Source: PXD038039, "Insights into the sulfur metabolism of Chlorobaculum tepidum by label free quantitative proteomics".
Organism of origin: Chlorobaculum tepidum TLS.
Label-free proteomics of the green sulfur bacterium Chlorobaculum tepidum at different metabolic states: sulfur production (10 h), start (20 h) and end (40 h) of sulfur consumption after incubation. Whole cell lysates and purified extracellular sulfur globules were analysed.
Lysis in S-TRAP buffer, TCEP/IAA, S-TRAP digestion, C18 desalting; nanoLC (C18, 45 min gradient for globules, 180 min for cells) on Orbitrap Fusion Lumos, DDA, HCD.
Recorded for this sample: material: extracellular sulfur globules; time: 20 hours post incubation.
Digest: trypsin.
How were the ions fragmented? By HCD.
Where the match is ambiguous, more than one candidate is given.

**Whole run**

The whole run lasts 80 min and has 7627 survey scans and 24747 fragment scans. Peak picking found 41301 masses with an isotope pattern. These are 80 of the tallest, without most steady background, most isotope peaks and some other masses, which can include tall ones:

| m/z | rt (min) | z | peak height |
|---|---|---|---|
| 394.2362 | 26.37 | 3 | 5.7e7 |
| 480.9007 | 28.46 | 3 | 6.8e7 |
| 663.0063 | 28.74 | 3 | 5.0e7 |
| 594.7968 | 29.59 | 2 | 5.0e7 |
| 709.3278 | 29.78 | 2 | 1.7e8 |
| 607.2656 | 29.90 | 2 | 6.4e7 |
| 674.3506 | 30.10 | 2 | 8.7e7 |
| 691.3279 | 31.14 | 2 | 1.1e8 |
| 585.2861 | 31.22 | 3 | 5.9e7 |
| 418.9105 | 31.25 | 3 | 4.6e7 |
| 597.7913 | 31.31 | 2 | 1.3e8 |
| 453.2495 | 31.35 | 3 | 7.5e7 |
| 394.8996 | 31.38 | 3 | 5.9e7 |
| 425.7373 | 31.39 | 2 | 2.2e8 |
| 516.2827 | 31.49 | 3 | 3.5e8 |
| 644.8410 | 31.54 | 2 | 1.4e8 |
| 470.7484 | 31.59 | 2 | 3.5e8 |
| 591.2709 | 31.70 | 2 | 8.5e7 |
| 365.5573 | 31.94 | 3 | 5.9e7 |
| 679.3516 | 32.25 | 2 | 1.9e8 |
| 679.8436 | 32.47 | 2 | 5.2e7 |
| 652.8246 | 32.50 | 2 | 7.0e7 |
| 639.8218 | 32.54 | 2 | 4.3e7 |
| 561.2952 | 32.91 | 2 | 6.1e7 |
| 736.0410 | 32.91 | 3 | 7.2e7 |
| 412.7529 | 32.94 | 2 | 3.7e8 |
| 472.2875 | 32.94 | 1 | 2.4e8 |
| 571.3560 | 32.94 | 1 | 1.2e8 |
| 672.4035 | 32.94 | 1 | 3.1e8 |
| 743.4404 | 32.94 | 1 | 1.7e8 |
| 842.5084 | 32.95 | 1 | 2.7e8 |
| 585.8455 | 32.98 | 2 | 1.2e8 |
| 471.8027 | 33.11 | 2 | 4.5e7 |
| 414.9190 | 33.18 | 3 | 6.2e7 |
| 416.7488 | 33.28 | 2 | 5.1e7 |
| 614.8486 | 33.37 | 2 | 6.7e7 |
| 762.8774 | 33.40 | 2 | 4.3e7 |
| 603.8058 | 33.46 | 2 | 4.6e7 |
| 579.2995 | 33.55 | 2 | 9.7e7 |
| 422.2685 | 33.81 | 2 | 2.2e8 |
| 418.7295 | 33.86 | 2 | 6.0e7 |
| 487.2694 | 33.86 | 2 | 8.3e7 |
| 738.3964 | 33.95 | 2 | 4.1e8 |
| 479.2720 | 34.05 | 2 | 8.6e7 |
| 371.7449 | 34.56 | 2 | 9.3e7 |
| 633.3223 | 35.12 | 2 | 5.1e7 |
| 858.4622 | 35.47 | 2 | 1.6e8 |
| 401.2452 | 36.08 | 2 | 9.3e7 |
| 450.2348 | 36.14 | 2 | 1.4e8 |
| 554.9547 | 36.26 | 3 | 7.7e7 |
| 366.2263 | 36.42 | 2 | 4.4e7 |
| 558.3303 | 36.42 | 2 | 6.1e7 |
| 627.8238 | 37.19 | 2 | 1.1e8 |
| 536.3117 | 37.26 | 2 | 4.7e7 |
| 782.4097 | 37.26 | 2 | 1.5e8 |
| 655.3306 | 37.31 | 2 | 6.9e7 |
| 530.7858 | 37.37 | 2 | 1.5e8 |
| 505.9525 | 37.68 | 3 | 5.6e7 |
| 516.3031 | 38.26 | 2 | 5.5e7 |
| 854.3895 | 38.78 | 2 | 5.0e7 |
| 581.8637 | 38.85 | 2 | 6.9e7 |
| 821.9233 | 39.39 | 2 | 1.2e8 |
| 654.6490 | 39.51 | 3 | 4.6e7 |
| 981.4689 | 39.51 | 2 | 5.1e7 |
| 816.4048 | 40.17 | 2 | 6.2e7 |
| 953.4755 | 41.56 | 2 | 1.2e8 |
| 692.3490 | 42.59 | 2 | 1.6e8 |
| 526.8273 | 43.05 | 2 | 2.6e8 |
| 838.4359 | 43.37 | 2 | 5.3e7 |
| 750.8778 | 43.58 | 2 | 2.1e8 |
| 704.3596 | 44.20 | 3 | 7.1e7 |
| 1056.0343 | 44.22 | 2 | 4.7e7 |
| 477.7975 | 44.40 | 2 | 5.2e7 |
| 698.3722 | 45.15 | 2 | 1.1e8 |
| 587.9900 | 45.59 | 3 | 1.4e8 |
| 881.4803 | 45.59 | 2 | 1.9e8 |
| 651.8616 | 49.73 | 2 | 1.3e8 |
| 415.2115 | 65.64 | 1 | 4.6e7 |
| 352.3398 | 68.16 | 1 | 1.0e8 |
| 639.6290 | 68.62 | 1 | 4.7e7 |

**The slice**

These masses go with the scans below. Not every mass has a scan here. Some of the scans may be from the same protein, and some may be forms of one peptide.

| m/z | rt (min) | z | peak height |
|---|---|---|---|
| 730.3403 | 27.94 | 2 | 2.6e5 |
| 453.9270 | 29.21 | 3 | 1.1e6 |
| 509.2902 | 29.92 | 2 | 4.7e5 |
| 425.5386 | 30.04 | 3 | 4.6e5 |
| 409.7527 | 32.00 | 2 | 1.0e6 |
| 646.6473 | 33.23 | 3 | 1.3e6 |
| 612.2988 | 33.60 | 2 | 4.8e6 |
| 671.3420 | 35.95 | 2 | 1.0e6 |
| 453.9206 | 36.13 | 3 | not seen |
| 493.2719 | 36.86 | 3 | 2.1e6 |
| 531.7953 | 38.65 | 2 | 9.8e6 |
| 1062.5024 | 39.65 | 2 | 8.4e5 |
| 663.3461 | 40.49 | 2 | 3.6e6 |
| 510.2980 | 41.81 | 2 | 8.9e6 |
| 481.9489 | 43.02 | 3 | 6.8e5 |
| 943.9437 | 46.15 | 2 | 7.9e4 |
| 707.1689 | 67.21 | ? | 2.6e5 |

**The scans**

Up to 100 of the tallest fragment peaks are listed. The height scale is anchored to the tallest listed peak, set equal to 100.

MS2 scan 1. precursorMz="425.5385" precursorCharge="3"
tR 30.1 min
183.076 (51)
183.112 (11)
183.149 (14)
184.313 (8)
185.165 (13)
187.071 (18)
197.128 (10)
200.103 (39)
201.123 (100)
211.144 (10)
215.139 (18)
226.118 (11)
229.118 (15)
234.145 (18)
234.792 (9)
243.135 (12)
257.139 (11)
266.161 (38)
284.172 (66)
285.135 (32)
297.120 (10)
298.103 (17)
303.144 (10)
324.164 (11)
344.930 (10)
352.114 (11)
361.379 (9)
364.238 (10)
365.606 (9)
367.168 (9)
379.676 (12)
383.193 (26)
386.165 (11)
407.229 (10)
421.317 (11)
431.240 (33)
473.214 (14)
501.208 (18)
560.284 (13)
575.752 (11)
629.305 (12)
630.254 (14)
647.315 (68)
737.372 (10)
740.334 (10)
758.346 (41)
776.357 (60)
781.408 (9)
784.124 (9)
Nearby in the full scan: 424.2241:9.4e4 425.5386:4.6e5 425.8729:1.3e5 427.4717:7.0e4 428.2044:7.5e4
Ions assigned: {"y2": 284.172, "y3": 431.240, "y4": 560.284, "y5": 647.315, "y5++": 324.164, "y6": 776.357, "b2": 200.103, "b4": 386.165, "y2-H2O": 266.161, "y5-H2O": 629.305, "y6-H2O": 758.346, "y6-H2O++": 379.676, "b2-NH3": 183.076, "internal-AD": 187.071, "internal-DI-CO": 201.123, "internal-IE-CO": 215.139, "internal-DI": 229.118, "internal-IE": 243.135, "internal-FH-CO": 257.139, "internal-FH": 285.135, "internal-SEFH": 501.208}
Possible peptides:
1) AQADIESEFHK (near certain, 99%)
Source protein: Sec-independent protein translocase protein TatA (tatA, Q8KCA8)

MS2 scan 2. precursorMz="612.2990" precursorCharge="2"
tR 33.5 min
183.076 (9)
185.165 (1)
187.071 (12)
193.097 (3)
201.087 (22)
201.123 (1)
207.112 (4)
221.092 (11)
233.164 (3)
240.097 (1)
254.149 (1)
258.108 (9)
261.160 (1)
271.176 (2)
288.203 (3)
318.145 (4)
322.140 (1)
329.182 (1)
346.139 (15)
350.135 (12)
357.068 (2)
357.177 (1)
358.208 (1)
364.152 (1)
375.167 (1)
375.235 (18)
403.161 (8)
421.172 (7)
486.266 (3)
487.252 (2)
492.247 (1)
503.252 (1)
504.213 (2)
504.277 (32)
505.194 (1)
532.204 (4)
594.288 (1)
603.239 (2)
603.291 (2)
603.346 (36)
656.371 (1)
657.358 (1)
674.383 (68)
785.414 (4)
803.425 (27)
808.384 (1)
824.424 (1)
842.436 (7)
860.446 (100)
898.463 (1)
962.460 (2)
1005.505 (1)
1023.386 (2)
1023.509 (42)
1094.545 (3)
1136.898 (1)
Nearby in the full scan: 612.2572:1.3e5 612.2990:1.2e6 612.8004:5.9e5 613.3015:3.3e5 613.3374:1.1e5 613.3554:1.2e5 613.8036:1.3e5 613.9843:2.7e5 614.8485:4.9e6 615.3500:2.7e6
Ions assigned: {"y2": 288.203, "y3": 375.235, "y4": 504.277, "y5": 603.346, "y6": 674.383, "y7": 803.425, "y8": 860.446, "y9": 1023.509, "y10": 1094.545, "b2": 201.087, "b3": 364.152, "b4": 421.172, "y2-NH3": 271.176, "y3-NH3": 358.208, "y4-H2O": 486.266, "y4-NH3": 487.252, "y6-H2O": 656.371, "y6-NH3": 657.358, "y6-NH3++": 329.182, "y7-H2O": 785.414, "y8-H2O": 842.436, "y9-H2O": 1005.505, "y9-H2O++": 503.252, "b2-H2O": 183.076, "b3-H2O": 346.139, "b4-H2O": 403.161, "b5-H2O": 532.204, "b6-H2O": 603.239, "precursor-H2O++": 603.291, "internal-GE": 187.071, "internal-YG-CO": 193.097, "internal-SL": 201.123, "internal-YG": 221.092, "internal-GEA-H2O": 240.097, "internal-GEA": 258.108, "internal-YGE": 350.135, "internal-GEAV": 357.177}
Possible peptides:
1) EAYGEAVESLR (near certain, 99%)
Source protein: Thioredoxin (CT1215, Q8KD40)

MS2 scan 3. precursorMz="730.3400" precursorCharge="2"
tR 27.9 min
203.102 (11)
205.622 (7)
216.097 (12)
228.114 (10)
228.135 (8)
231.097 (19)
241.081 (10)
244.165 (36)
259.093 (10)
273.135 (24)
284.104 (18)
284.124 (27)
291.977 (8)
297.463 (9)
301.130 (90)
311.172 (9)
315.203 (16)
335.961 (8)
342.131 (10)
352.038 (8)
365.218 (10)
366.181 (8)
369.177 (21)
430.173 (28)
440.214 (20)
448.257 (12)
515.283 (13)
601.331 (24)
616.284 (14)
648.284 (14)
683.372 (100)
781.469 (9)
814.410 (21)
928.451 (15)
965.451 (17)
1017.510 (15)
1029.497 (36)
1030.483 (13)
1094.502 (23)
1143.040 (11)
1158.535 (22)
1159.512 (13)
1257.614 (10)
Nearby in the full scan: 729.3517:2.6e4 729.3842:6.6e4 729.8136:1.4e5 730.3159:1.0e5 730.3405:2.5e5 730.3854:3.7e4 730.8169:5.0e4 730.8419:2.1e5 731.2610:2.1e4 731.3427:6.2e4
Ions assigned: {"y2": 244.165, "y3": 315.203, "y5": 515.283, "y7": 683.372, "y8": 814.410, "y9": 928.451, "y10": 1029.497, "y11": 1158.535, "b3-H2O": 284.124, "internal-PAAE": 369.177, "internal-PAAEA": 440.214}
Possible peptides:
1) ATEETNMPAAEAPK (near certain, 99%)
Source protein: Chlorosome envelope protein H (csmH, H2VFJ1)

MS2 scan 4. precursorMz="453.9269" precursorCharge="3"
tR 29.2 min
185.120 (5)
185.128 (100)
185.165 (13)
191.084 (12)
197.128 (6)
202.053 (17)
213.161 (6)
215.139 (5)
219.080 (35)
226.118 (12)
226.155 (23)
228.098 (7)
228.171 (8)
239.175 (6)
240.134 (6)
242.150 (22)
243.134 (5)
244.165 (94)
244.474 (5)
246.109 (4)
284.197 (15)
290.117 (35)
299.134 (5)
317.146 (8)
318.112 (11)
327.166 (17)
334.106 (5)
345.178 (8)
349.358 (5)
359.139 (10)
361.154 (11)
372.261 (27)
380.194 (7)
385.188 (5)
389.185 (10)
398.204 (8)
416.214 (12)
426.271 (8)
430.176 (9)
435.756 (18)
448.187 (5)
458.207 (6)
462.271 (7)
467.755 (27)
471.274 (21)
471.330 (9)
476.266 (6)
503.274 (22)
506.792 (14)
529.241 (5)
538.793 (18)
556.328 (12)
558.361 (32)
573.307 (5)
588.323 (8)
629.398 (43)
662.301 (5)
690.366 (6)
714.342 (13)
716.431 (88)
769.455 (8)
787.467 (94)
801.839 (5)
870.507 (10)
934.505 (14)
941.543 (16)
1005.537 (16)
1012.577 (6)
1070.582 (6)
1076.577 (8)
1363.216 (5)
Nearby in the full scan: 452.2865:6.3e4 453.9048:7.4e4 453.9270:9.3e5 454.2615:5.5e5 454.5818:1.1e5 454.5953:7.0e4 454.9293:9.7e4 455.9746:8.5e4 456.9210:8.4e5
Ions assigned: {"y2": 244.165, "y3": 372.261, "y4": 471.330, "y5": 558.361, "y6": 629.398, "y7": 716.431, "y8": 787.467, "y9": 934.505, "y9++": 467.755, "y10": 1005.537, "y10++": 503.274, "y11": 1076.577, "y11++": 538.793, "y12++": 588.323, "b2": 185.128, "b3": 284.197, "b5": 426.271, "b6": 573.307, "y2-H2O": 226.155, "y8-H2O": 769.455, "y9-CH4SO": 870.507, "y9-CH4SO++": 435.756, "y10-CH4SO": 941.543, "y10-CH4SO++": 471.274, "y11-CH4SO": 1012.577, "y11-CH4SO++": 506.792, "y12-CH4SO++": 556.328, "internal-LV-CO": 185.165, "internal-AM[Oxidation]-CO": 191.084, "internal-LV": 213.161, "internal-AM[Oxidation]": 219.080, "internal-SAS-H2O": 228.098, "internal-VK": 228.171, "internal-VAA": 242.150, "internal-SAS": 246.109, "internal-AAM[Oxidation]": 290.117, "internal-ASAS": 317.146, "internal-SASV": 345.178, "internal-AAM[Oxidation]A": 361.154, "internal-VAAM[Oxidation]": 389.185}
Possible peptides:
1) ALVAAM[Oxidation]ASASVKPK (near certain, 99%)
Source protein: TIGR01777 family protein (CT0131, Q8KG37)

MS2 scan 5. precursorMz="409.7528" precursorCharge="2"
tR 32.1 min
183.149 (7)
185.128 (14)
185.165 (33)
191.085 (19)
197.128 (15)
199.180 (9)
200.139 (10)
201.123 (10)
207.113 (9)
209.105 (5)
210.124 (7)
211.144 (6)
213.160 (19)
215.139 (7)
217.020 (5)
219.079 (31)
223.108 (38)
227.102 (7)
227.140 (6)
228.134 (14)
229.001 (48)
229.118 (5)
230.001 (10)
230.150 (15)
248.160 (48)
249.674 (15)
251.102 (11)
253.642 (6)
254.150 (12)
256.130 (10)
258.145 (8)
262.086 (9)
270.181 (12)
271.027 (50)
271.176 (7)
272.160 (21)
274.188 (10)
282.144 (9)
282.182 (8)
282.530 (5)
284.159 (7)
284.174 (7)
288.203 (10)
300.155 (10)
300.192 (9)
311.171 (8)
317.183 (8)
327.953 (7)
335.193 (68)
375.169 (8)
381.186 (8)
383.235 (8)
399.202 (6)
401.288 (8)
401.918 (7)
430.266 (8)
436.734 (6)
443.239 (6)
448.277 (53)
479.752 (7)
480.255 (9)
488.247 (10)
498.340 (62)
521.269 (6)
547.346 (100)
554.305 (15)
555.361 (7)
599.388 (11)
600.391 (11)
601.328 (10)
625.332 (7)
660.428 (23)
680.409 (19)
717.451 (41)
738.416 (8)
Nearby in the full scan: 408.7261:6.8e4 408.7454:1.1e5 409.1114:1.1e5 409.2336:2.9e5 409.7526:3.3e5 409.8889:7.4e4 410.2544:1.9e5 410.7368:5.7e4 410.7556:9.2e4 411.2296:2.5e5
Ions assigned: {"y2": 248.160, "y3": 335.193, "y4": 448.277, "y5": 547.346, "y6": 660.428, "y7": 717.451, "b3": 272.160, "y2-H2O": 230.150, "y3-H2O": 317.183, "y4-H2O": 430.266, "b3-H2O": 254.150, "internal-GIV": 270.181, "internal-VLS-H2O": 282.182, "internal-VLS": 300.192}
Possible peptides:
1) TGIVLSTK (near certain, 99%)
Source protein: TIGR01777 family protein (CT0131, Q8KG37)

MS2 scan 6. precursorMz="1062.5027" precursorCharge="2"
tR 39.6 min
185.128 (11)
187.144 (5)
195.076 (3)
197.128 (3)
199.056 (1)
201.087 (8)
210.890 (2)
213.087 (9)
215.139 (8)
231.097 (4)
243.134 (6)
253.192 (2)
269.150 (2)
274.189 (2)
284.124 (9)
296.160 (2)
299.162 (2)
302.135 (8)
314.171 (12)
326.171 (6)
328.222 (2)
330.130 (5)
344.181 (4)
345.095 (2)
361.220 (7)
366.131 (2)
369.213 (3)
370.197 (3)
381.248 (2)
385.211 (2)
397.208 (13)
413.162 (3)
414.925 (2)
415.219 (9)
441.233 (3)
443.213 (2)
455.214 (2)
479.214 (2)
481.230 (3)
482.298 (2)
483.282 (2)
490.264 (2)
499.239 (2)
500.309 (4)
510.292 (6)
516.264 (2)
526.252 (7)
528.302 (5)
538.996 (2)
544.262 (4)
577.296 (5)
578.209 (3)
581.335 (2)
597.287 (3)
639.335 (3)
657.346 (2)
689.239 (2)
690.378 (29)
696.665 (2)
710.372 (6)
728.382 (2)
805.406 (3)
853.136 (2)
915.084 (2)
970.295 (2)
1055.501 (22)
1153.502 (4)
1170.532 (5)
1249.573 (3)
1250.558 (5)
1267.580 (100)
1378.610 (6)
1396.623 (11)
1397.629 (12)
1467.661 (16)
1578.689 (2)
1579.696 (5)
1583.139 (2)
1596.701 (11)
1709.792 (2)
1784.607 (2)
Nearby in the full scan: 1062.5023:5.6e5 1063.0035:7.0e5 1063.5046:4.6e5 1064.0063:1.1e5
Ions assigned: no assignments
Possible peptides: none found

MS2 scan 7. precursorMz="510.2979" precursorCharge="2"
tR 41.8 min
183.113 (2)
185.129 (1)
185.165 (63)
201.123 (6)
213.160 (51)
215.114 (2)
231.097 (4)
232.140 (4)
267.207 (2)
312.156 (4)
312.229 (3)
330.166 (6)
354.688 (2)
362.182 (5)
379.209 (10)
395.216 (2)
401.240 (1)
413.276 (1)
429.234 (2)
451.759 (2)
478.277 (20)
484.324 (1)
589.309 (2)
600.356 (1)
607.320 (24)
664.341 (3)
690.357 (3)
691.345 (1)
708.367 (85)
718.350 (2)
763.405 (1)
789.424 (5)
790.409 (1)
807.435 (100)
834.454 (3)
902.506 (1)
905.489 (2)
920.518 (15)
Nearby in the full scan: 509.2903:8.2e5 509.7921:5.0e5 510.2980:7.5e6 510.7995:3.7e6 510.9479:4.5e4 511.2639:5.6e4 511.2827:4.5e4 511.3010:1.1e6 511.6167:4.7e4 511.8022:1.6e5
Ions assigned: {"y2": 232.140, "y3": 379.209, "y4": 478.277, "y5": 607.320, "y6": 708.367, "y6++": 354.688, "y7": 807.435, "y8": 920.518, "b2": 213.160, "b3": 312.229, "b4": 413.276, "y2-NH3": 215.114, "y3-NH3": 362.182, "y5-H2O": 589.309, "y6-H2O": 690.357, "y6-NH3": 691.345, "y7-H2O": 789.424, "y7-NH3": 790.409, "y7-H2O++": 395.216, "y8-H2O": 902.506, "y8-H2O++": 451.759, "a2": 185.165, "internal-VT-H2O": 183.113, "internal-VT": 201.123, "internal-TE": 231.097, "internal-VTE-H2O": 312.156, "internal-VTE": 330.166, "internal-VTEV": 429.234}
Possible peptides:
1) VLVTEVFGR (near certain, 99%)
Source protein: Phosphofructokinase (pfk-1, Q8KC23)

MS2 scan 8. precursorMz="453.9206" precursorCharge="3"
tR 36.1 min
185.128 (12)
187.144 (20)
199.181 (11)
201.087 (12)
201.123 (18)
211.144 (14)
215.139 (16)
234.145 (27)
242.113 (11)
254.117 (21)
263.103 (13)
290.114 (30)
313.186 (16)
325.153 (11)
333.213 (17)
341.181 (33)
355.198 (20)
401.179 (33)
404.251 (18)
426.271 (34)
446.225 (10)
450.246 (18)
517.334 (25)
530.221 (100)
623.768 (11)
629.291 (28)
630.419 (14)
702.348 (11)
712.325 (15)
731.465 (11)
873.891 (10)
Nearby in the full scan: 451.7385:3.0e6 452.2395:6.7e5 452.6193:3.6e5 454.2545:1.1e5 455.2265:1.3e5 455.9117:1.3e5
Ions assigned: {"y2": 234.145, "y3": 333.213, "y4": 404.251, "y5": 517.334, "y6": 630.419, "y7": 731.465, "b3": 401.179, "b4": 530.221, "b5": 629.291, "b6-H2O": 712.325, "internal-IA": 185.128, "internal-TL-CO": 187.144, "internal-VT": 201.123, "internal-TL": 215.139}
Possible peptides:
1) REDEVTLIAVSK (near certain, 99%)
Source protein: Pyridoxal phosphate homeostasis protein (CT1814, Q8KBH3)

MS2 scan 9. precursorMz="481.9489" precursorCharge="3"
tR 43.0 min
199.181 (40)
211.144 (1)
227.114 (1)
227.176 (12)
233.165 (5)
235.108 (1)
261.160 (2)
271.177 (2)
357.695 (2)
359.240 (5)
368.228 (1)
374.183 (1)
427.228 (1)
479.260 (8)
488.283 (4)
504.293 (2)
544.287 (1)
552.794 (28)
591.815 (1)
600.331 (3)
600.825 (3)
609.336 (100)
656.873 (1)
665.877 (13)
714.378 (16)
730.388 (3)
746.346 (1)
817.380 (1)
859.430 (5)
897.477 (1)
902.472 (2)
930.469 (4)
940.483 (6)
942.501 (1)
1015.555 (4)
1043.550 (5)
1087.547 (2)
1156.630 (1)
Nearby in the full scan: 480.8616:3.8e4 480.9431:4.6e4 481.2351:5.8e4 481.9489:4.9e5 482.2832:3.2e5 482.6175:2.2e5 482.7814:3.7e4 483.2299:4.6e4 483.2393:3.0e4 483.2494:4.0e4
Ions assigned: {"y3": 359.240, "y4": 488.283, "y6": 714.378, "y6++": 357.695, "y8++": 479.260, "y9++": 552.794, "y10++": 609.336, "y11++": 665.877, "b2": 227.176, "b10": 1156.630, "y2-NH3": 271.177, "y7-NH3++": 427.228, "y8-NH3": 940.483, "y9-NH3": 1087.547, "y10-H2O++": 600.331, "y10-NH3++": 600.825, "y11-H2O++": 656.873, "a2": 199.181, "internal-LF-CO": 233.165, "internal-FS": 235.108, "internal-LF": 261.160, "internal-LFSR": 504.293}
Possible peptides:
1) LILFSRPEEALR (near certain, 99%)
Source protein: Thioredoxin (CT1215, Q8KD40)

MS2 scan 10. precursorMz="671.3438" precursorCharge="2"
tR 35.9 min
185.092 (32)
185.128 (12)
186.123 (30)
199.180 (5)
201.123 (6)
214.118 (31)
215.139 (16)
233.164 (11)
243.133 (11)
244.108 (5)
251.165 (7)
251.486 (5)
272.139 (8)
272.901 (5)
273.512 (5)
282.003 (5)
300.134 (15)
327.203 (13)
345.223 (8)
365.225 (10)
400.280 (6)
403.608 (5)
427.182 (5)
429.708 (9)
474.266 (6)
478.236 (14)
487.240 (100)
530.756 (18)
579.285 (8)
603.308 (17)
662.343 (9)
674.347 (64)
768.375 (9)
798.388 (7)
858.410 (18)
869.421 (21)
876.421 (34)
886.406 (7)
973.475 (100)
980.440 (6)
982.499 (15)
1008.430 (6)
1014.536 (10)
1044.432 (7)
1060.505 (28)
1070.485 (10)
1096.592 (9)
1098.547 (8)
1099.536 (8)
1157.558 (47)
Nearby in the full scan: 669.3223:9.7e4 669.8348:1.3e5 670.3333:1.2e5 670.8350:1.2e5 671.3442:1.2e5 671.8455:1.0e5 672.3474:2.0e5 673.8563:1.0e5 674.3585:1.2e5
Ions assigned: {"y3": 345.223, "y4": 474.266, "y5": 603.308, "y6": 674.347, "y7": 876.421, "y8": 973.475, "y8++": 487.240, "y9": 1060.505, "y9++": 530.756, "y10": 1157.558, "y10++": 579.285, "b2": 185.128, "y7-H2O": 858.410, "y7-H2O++": 429.708, "y8-H2O++": 478.236, "precursor-H2O++": 662.343, "internal-PS": 185.092, "internal-PW[Oxidation]-CO": 272.139, "internal-PW[Oxidation]": 300.134}
Possible peptides:
1) ALPSPW[Oxidation]AEEVAR (likely, 75%)
Source protein: Thioredoxin (CT1215, Q8KD40), if the peptide is right

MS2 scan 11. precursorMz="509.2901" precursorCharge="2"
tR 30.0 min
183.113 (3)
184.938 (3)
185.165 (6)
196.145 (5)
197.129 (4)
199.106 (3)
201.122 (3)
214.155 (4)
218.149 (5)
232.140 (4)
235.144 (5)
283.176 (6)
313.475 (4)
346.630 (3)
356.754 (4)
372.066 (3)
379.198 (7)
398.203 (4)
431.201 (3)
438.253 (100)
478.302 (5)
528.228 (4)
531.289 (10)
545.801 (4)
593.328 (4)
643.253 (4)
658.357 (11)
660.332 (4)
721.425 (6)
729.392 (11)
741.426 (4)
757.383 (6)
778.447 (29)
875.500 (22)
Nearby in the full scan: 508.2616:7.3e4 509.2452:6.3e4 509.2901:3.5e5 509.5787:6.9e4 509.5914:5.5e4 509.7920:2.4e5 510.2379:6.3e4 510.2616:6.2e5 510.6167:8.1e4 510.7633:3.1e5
Ions assigned: {"y2": 218.149, "y4": 478.302, "y5": 593.328, "y6": 721.425, "y7": 778.447, "y8": 875.500, "y8++": 438.253, "y2-NH3": 201.122, "internal-PGK": 283.176, "internal-PGKD": 398.203, "internal-PGKDFL": 658.357}
Possible peptides:
1) AAPGKDFLAK (near certain, 99%)
Source protein: TIGR01777 family protein (CT0131, Q8KG37)

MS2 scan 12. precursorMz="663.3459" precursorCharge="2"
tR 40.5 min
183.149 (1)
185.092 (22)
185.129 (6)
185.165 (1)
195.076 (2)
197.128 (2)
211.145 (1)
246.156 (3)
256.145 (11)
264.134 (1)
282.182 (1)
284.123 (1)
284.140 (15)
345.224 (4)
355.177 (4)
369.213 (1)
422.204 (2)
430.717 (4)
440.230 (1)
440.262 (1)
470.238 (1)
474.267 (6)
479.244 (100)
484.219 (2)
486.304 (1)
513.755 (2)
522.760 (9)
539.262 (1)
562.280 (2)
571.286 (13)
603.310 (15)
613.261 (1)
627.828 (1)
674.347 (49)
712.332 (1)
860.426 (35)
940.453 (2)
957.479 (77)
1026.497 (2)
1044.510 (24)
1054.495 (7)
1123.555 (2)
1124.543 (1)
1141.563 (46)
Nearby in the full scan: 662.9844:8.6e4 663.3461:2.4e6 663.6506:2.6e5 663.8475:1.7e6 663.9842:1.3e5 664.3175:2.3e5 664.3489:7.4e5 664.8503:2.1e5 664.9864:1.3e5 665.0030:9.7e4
Ions assigned: {"y2": 246.156, "y3": 345.224, "y4": 474.267, "y5": 603.310, "y6": 674.347, "y7": 860.426, "y7++": 430.717, "y8": 957.479, "y8++": 479.244, "y9": 1044.510, "y9++": 522.760, "y10": 1141.563, "y10++": 571.286, "y11++": 627.828, "b2": 185.129, "b3": 282.182, "b4": 369.213, "y7-NH3++": 422.204, "y8-NH3": 940.453, "y8-H2O++": 470.238, "y9-H2O": 1026.497, "y9-H2O++": 513.755, "y10-H2O": 1123.555, "y10-NH3": 1124.543, "y10-H2O++": 562.280, "internal-LP-CO": 183.149, "internal-PS": 185.092, "internal-LP": 211.145, "internal-PW-CO": 256.145, "internal-PW": 284.140, "internal-PWA": 355.177, "internal-PWAE": 484.219, "internal-PSPWA": 539.262, "internal-PWAEE": 613.261, "internal-PWAEEV": 712.332}
Possible peptides:
1) ALPSPWAEEVAR (near certain, 99%)
Source protein: Thioredoxin (CT1215, Q8KD40)

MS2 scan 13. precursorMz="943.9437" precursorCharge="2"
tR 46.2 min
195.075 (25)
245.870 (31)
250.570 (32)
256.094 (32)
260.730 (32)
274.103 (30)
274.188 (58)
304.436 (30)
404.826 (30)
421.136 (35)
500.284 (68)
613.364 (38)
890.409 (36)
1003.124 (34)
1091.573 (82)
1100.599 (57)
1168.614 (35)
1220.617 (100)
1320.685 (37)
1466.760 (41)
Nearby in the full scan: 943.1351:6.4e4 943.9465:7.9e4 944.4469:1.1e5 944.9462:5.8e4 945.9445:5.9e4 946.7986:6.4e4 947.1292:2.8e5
Ions assigned: no assignments
Possible peptides: unknown

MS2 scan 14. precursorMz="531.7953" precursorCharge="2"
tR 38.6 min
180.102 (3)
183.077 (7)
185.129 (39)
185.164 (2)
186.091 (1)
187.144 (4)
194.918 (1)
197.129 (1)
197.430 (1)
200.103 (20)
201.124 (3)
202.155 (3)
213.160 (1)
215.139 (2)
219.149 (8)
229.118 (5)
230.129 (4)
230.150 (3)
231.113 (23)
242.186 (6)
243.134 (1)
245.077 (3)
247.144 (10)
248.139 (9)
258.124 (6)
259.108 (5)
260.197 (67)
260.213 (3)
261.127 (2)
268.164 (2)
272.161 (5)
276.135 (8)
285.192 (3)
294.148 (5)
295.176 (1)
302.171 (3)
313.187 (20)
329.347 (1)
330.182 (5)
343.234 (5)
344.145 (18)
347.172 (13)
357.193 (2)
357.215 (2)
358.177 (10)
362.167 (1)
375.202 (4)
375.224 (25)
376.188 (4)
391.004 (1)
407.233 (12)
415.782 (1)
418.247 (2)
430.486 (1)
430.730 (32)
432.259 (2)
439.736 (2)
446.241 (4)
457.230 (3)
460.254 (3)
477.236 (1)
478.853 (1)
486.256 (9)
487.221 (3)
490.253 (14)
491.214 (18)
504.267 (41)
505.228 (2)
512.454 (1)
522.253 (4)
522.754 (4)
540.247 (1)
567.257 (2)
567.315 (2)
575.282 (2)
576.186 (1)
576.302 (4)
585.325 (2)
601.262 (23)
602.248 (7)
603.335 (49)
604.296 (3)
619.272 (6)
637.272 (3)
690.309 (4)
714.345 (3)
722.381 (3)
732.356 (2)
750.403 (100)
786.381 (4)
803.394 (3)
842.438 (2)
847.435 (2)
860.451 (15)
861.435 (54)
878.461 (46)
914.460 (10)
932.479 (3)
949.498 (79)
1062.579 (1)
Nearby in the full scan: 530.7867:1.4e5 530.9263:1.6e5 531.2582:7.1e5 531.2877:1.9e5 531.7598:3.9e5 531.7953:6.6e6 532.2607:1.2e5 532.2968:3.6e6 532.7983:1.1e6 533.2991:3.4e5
Ions assigned: {"y2": 260.197, "y3": 375.224, "y4": 504.267, "y5": 603.335, "y5++": 302.171, "y6": 750.403, "y7": 878.461, "y7++": 439.736, "y8": 949.498, "b2": 185.129, "b3": 313.187, "b4": 460.254, "b7": 803.394, "y2-H2O": 242.186, "y3-H2O": 357.215, "y4-H2O": 486.256, "y5-H2O": 585.325, "y7-H2O": 860.451, "y7-NH3": 861.435, "y7-H2O++": 430.730, "y8-NH3": 932.479, "b3-H2O": 295.176, "a3": 285.192, "a4": 432.259, "precursor": 1062.579, "internal-AQ": 200.103, "internal-VE-CO": 201.124, "internal-FV-CO": 219.149, "internal-VE": 229.118, "internal-ED": 245.077, "internal-FV": 247.144, "internal-QF-CO": 248.139, "internal-QF": 276.135, "internal-VED": 344.145, "internal-AQF": 347.172, "internal-FVE-H2O": 358.177, "internal-QFV": 375.202, "internal-FVE": 376.188, "internal-AQFV": 446.241, "internal-VEDL": 457.230, "internal-FVED": 491.214}
Possible peptides:
1) IAQFVEDLK (near certain, 99%)
Source protein: Phosphofructokinase (pfk-1, Q8KC23)

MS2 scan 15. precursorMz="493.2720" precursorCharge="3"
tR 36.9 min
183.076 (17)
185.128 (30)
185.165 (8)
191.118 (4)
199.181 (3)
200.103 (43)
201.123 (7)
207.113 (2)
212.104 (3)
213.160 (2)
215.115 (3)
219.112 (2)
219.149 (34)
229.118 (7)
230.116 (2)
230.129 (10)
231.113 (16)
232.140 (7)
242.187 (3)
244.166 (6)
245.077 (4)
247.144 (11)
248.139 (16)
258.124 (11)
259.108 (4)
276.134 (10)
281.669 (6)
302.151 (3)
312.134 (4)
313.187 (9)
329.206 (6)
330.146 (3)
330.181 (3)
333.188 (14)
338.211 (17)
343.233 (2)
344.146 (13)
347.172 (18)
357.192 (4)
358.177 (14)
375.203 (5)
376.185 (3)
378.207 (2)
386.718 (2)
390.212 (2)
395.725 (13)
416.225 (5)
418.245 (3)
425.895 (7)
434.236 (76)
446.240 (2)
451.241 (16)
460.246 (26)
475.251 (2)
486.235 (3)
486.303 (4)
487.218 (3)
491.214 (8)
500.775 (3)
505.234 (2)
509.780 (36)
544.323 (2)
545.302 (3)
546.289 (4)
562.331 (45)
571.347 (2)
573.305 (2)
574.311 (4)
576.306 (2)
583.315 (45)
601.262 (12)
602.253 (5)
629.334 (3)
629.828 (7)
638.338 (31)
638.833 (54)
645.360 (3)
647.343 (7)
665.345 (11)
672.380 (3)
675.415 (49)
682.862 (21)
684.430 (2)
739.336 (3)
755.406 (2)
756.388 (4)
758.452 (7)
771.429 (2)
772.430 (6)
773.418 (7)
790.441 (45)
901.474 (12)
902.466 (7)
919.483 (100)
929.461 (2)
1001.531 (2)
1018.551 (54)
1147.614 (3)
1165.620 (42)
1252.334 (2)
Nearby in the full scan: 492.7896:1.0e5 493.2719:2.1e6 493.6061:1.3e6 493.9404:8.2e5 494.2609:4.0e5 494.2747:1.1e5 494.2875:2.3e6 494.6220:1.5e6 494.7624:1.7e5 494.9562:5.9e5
Against scan 14, the neutral mass is about 415.22 Da heavier. Shared peaks include scan 14's b2 and b3. Shifted by that mass, divided by the ion's charge: that scan's y2 to 675.415 (y6 here), y3 to 790.441 (y7 here), y4 to 919.483 (y8 here), y5 to 1018.551 (y9 here), y5++ to 509.780 (y9++ here).
Ions assigned: {"y2": 232.140, "y3": 333.188, "y4": 434.236, "y5": 562.331, "y5++": 281.669, "y6": 675.415, "y6++": 338.211, "y7": 790.441, "y7++": 395.725, "y8": 919.483, "y9": 1018.551, "y9++": 509.780, "y10": 1165.620, "y10++": 583.315, "y11++": 647.343, "y12++": 682.862, "b2": 185.128, "b3": 313.187, "y2-NH3": 215.115, "y4-H2O": 416.225, "y5-H2O": 544.323, "y5-NH3": 545.302, "y6-H2O++": 329.206, "y7-H2O": 772.430, "y7-NH3": 773.418, "y7-H2O++": 386.718, "y8-H2O": 901.474, "y8-NH3": 902.466, "y8-H2O++": 451.241, "y9-NH3": 1001.531, "y9-H2O++": 500.775, "y10-H2O": 1147.614, "y10-H2O++": 574.311, "y11-H2O++": 638.338, "y11-NH3++": 638.833, "internal-AQ": 200.103, "internal-VE-CO": 201.123, "internal-FV-CO": 219.149, "internal-VE": 229.118, "internal-LK": 242.187, "internal-ED": 245.077, "internal-FV": 247.144, "internal-QF-CO": 248.139, "internal-QF": 276.134, "internal-VED": 344.146, "internal-AQF": 347.172, "internal-FVE-H2O": 358.177, "internal-QFV": 375.203, "internal-FVE": 376.185, "internal-AQFV": 446.240, "internal-FVED": 491.214}
Possible peptides:
1) IAQFVEDLKTTGR (near certain, 99%)
Source protein: Phosphofructokinase (pfk-1, Q8KC23)
Likely also present: ASAALLDVPK (2+, m/z 492.79): b3 230.116, y2 244.166, y3 343.233, y5 571.347, y6 684.430

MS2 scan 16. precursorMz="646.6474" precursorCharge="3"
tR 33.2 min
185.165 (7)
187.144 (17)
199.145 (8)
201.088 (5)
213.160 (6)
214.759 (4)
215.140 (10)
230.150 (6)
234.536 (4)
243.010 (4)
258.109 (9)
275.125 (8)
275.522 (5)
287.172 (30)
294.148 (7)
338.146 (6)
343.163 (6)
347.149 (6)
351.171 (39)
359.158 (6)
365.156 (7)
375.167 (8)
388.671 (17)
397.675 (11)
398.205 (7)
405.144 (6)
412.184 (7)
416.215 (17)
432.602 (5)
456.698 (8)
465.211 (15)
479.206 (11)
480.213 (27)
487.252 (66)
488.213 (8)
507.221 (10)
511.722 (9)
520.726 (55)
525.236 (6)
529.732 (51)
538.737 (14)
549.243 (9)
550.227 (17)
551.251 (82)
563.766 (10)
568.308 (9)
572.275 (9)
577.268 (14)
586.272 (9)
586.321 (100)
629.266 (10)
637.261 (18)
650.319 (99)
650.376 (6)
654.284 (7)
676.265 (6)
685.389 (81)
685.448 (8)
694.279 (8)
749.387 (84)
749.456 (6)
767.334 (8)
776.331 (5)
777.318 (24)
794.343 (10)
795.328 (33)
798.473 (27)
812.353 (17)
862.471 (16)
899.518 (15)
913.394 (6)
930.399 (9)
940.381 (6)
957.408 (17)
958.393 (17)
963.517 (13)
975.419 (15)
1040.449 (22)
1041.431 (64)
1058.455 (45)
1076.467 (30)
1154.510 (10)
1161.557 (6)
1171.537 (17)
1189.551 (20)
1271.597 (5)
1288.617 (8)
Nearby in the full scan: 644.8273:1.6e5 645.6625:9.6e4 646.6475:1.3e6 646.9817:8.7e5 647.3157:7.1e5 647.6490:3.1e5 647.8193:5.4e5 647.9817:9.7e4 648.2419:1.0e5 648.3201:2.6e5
Ions assigned: {"y2": 294.148, "y3": 351.171, "y4": 480.213, "y5": 551.251, "y6": 650.319, "y7": 749.387, "y8": 862.471, "y9": 963.517, "b6": 654.284, "b8": 812.353, "b9": 975.419, "b9++": 488.213, "b10": 1076.467, "b10++": 538.737, "b11": 1189.551, "b12": 1288.617, "y2-CH4SO": 230.150, "y3-CH4SO": 287.172, "y4-CH4SO": 416.215, "y5-CH4SO": 487.252, "y6-CH4SO": 586.321, "y7-CH4SO": 685.389, "y8-CH4SO": 798.473, "y9-CH4SO": 899.518, "b4-H2O": 412.184, "b5-H2O": 549.243, "b5-NH3": 550.227, "b5-H2O++": 275.125, "b6-NH3": 637.261, "b7-NH3": 694.279, "b7-H2O++": 347.149, "b8-H2O": 794.343, "b8-NH3": 795.328, "b8-H2O++": 397.675, "b9-H2O": 957.408, "b9-NH3": 958.393, "b9-H2O++": 479.206, "b10-H2O": 1058.455, "b10-H2O++": 529.732, "b11-H2O": 1171.537, "b11-H2O++": 586.272, "b12-NH3": 1271.597, "a11": 1161.557, "internal-IV-CO": 185.165, "internal-TI-CO": 187.144, "internal-VV": 199.145, "internal-AE": 201.088, "internal-IV": 213.160, "internal-TI": 215.140, "internal-AEG": 258.109, "internal-AEGM[Oxidation]": 405.144}
Possible peptides:
1) QSDVHSGTYTIVVAEGM[Oxidation]K (near certain, 99%)
Source protein: Phosphofructokinase (pfk-1, Q8KC23)

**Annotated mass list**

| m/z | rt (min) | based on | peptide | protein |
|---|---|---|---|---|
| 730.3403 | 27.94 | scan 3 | ATEETNMPAAEAPK | csmH |
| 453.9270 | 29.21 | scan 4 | ALVAAM[Oxidation]ASASVKPK | TIGR01777 family protein (Q8KG37) |
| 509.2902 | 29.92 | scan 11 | AAPGKDFLAK | TIGR01777 family protein (Q8KG37) |
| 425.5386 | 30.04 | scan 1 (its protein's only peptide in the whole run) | AQADIESEFHK | tatA (rests on one peptide) |
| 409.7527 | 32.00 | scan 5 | TGIVLSTK | TIGR01777 family protein (Q8KG37) |
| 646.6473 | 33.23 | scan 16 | QSDVHSGTYTIVVAEGM[Oxidation]K | pfk-1 |
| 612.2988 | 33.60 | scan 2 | EAYGEAVESLR | Thioredoxin (Q8KD40) |
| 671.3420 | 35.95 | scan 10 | ALPSPW[Oxidation]AEEVAR (uncertain) | Thioredoxin (Q8KD40), if the peptide is right |
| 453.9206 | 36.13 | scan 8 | REDEVTLIAVSK | Pyridoxal phosphate homeostasis protein (Q8KBH3) |
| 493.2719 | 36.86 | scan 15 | IAQFVEDLKTTGR | pfk-1 |
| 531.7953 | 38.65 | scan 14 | IAQFVEDLK | pfk-1 |
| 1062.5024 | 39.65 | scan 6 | no label | - |
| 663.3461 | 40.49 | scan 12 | ALPSPWAEEVAR | Thioredoxin (Q8KD40) |
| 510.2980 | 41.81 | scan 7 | VLVTEVFGR | pfk-1 |
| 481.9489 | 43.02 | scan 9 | LILFSRPEEALR | Thioredoxin (Q8KD40) |
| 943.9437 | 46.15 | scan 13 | no label | - |
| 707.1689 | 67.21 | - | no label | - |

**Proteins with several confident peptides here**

- Scans 2, 9 and 12: 3 peptides of Thioredoxin (CT1215, Q8KD40). These scans cover residues 105-116, 153-164 and 203-213 of its 268 residues. Scan 10 may belong here too.
- Scans 4, 5 and 11: 3 peptides of TIGR01777 family protein (CT0131, Q8KG37). These scans cover residues 102-115, 142-151 and 175-182 of its 313 residues.
- Scans 7, 14, 15 and 16: 4 peptides of Phosphofructokinase (pfk-1, Q8KC23). These scans cover residues 151-163, 168-176 and 220-237 of its 401 residues.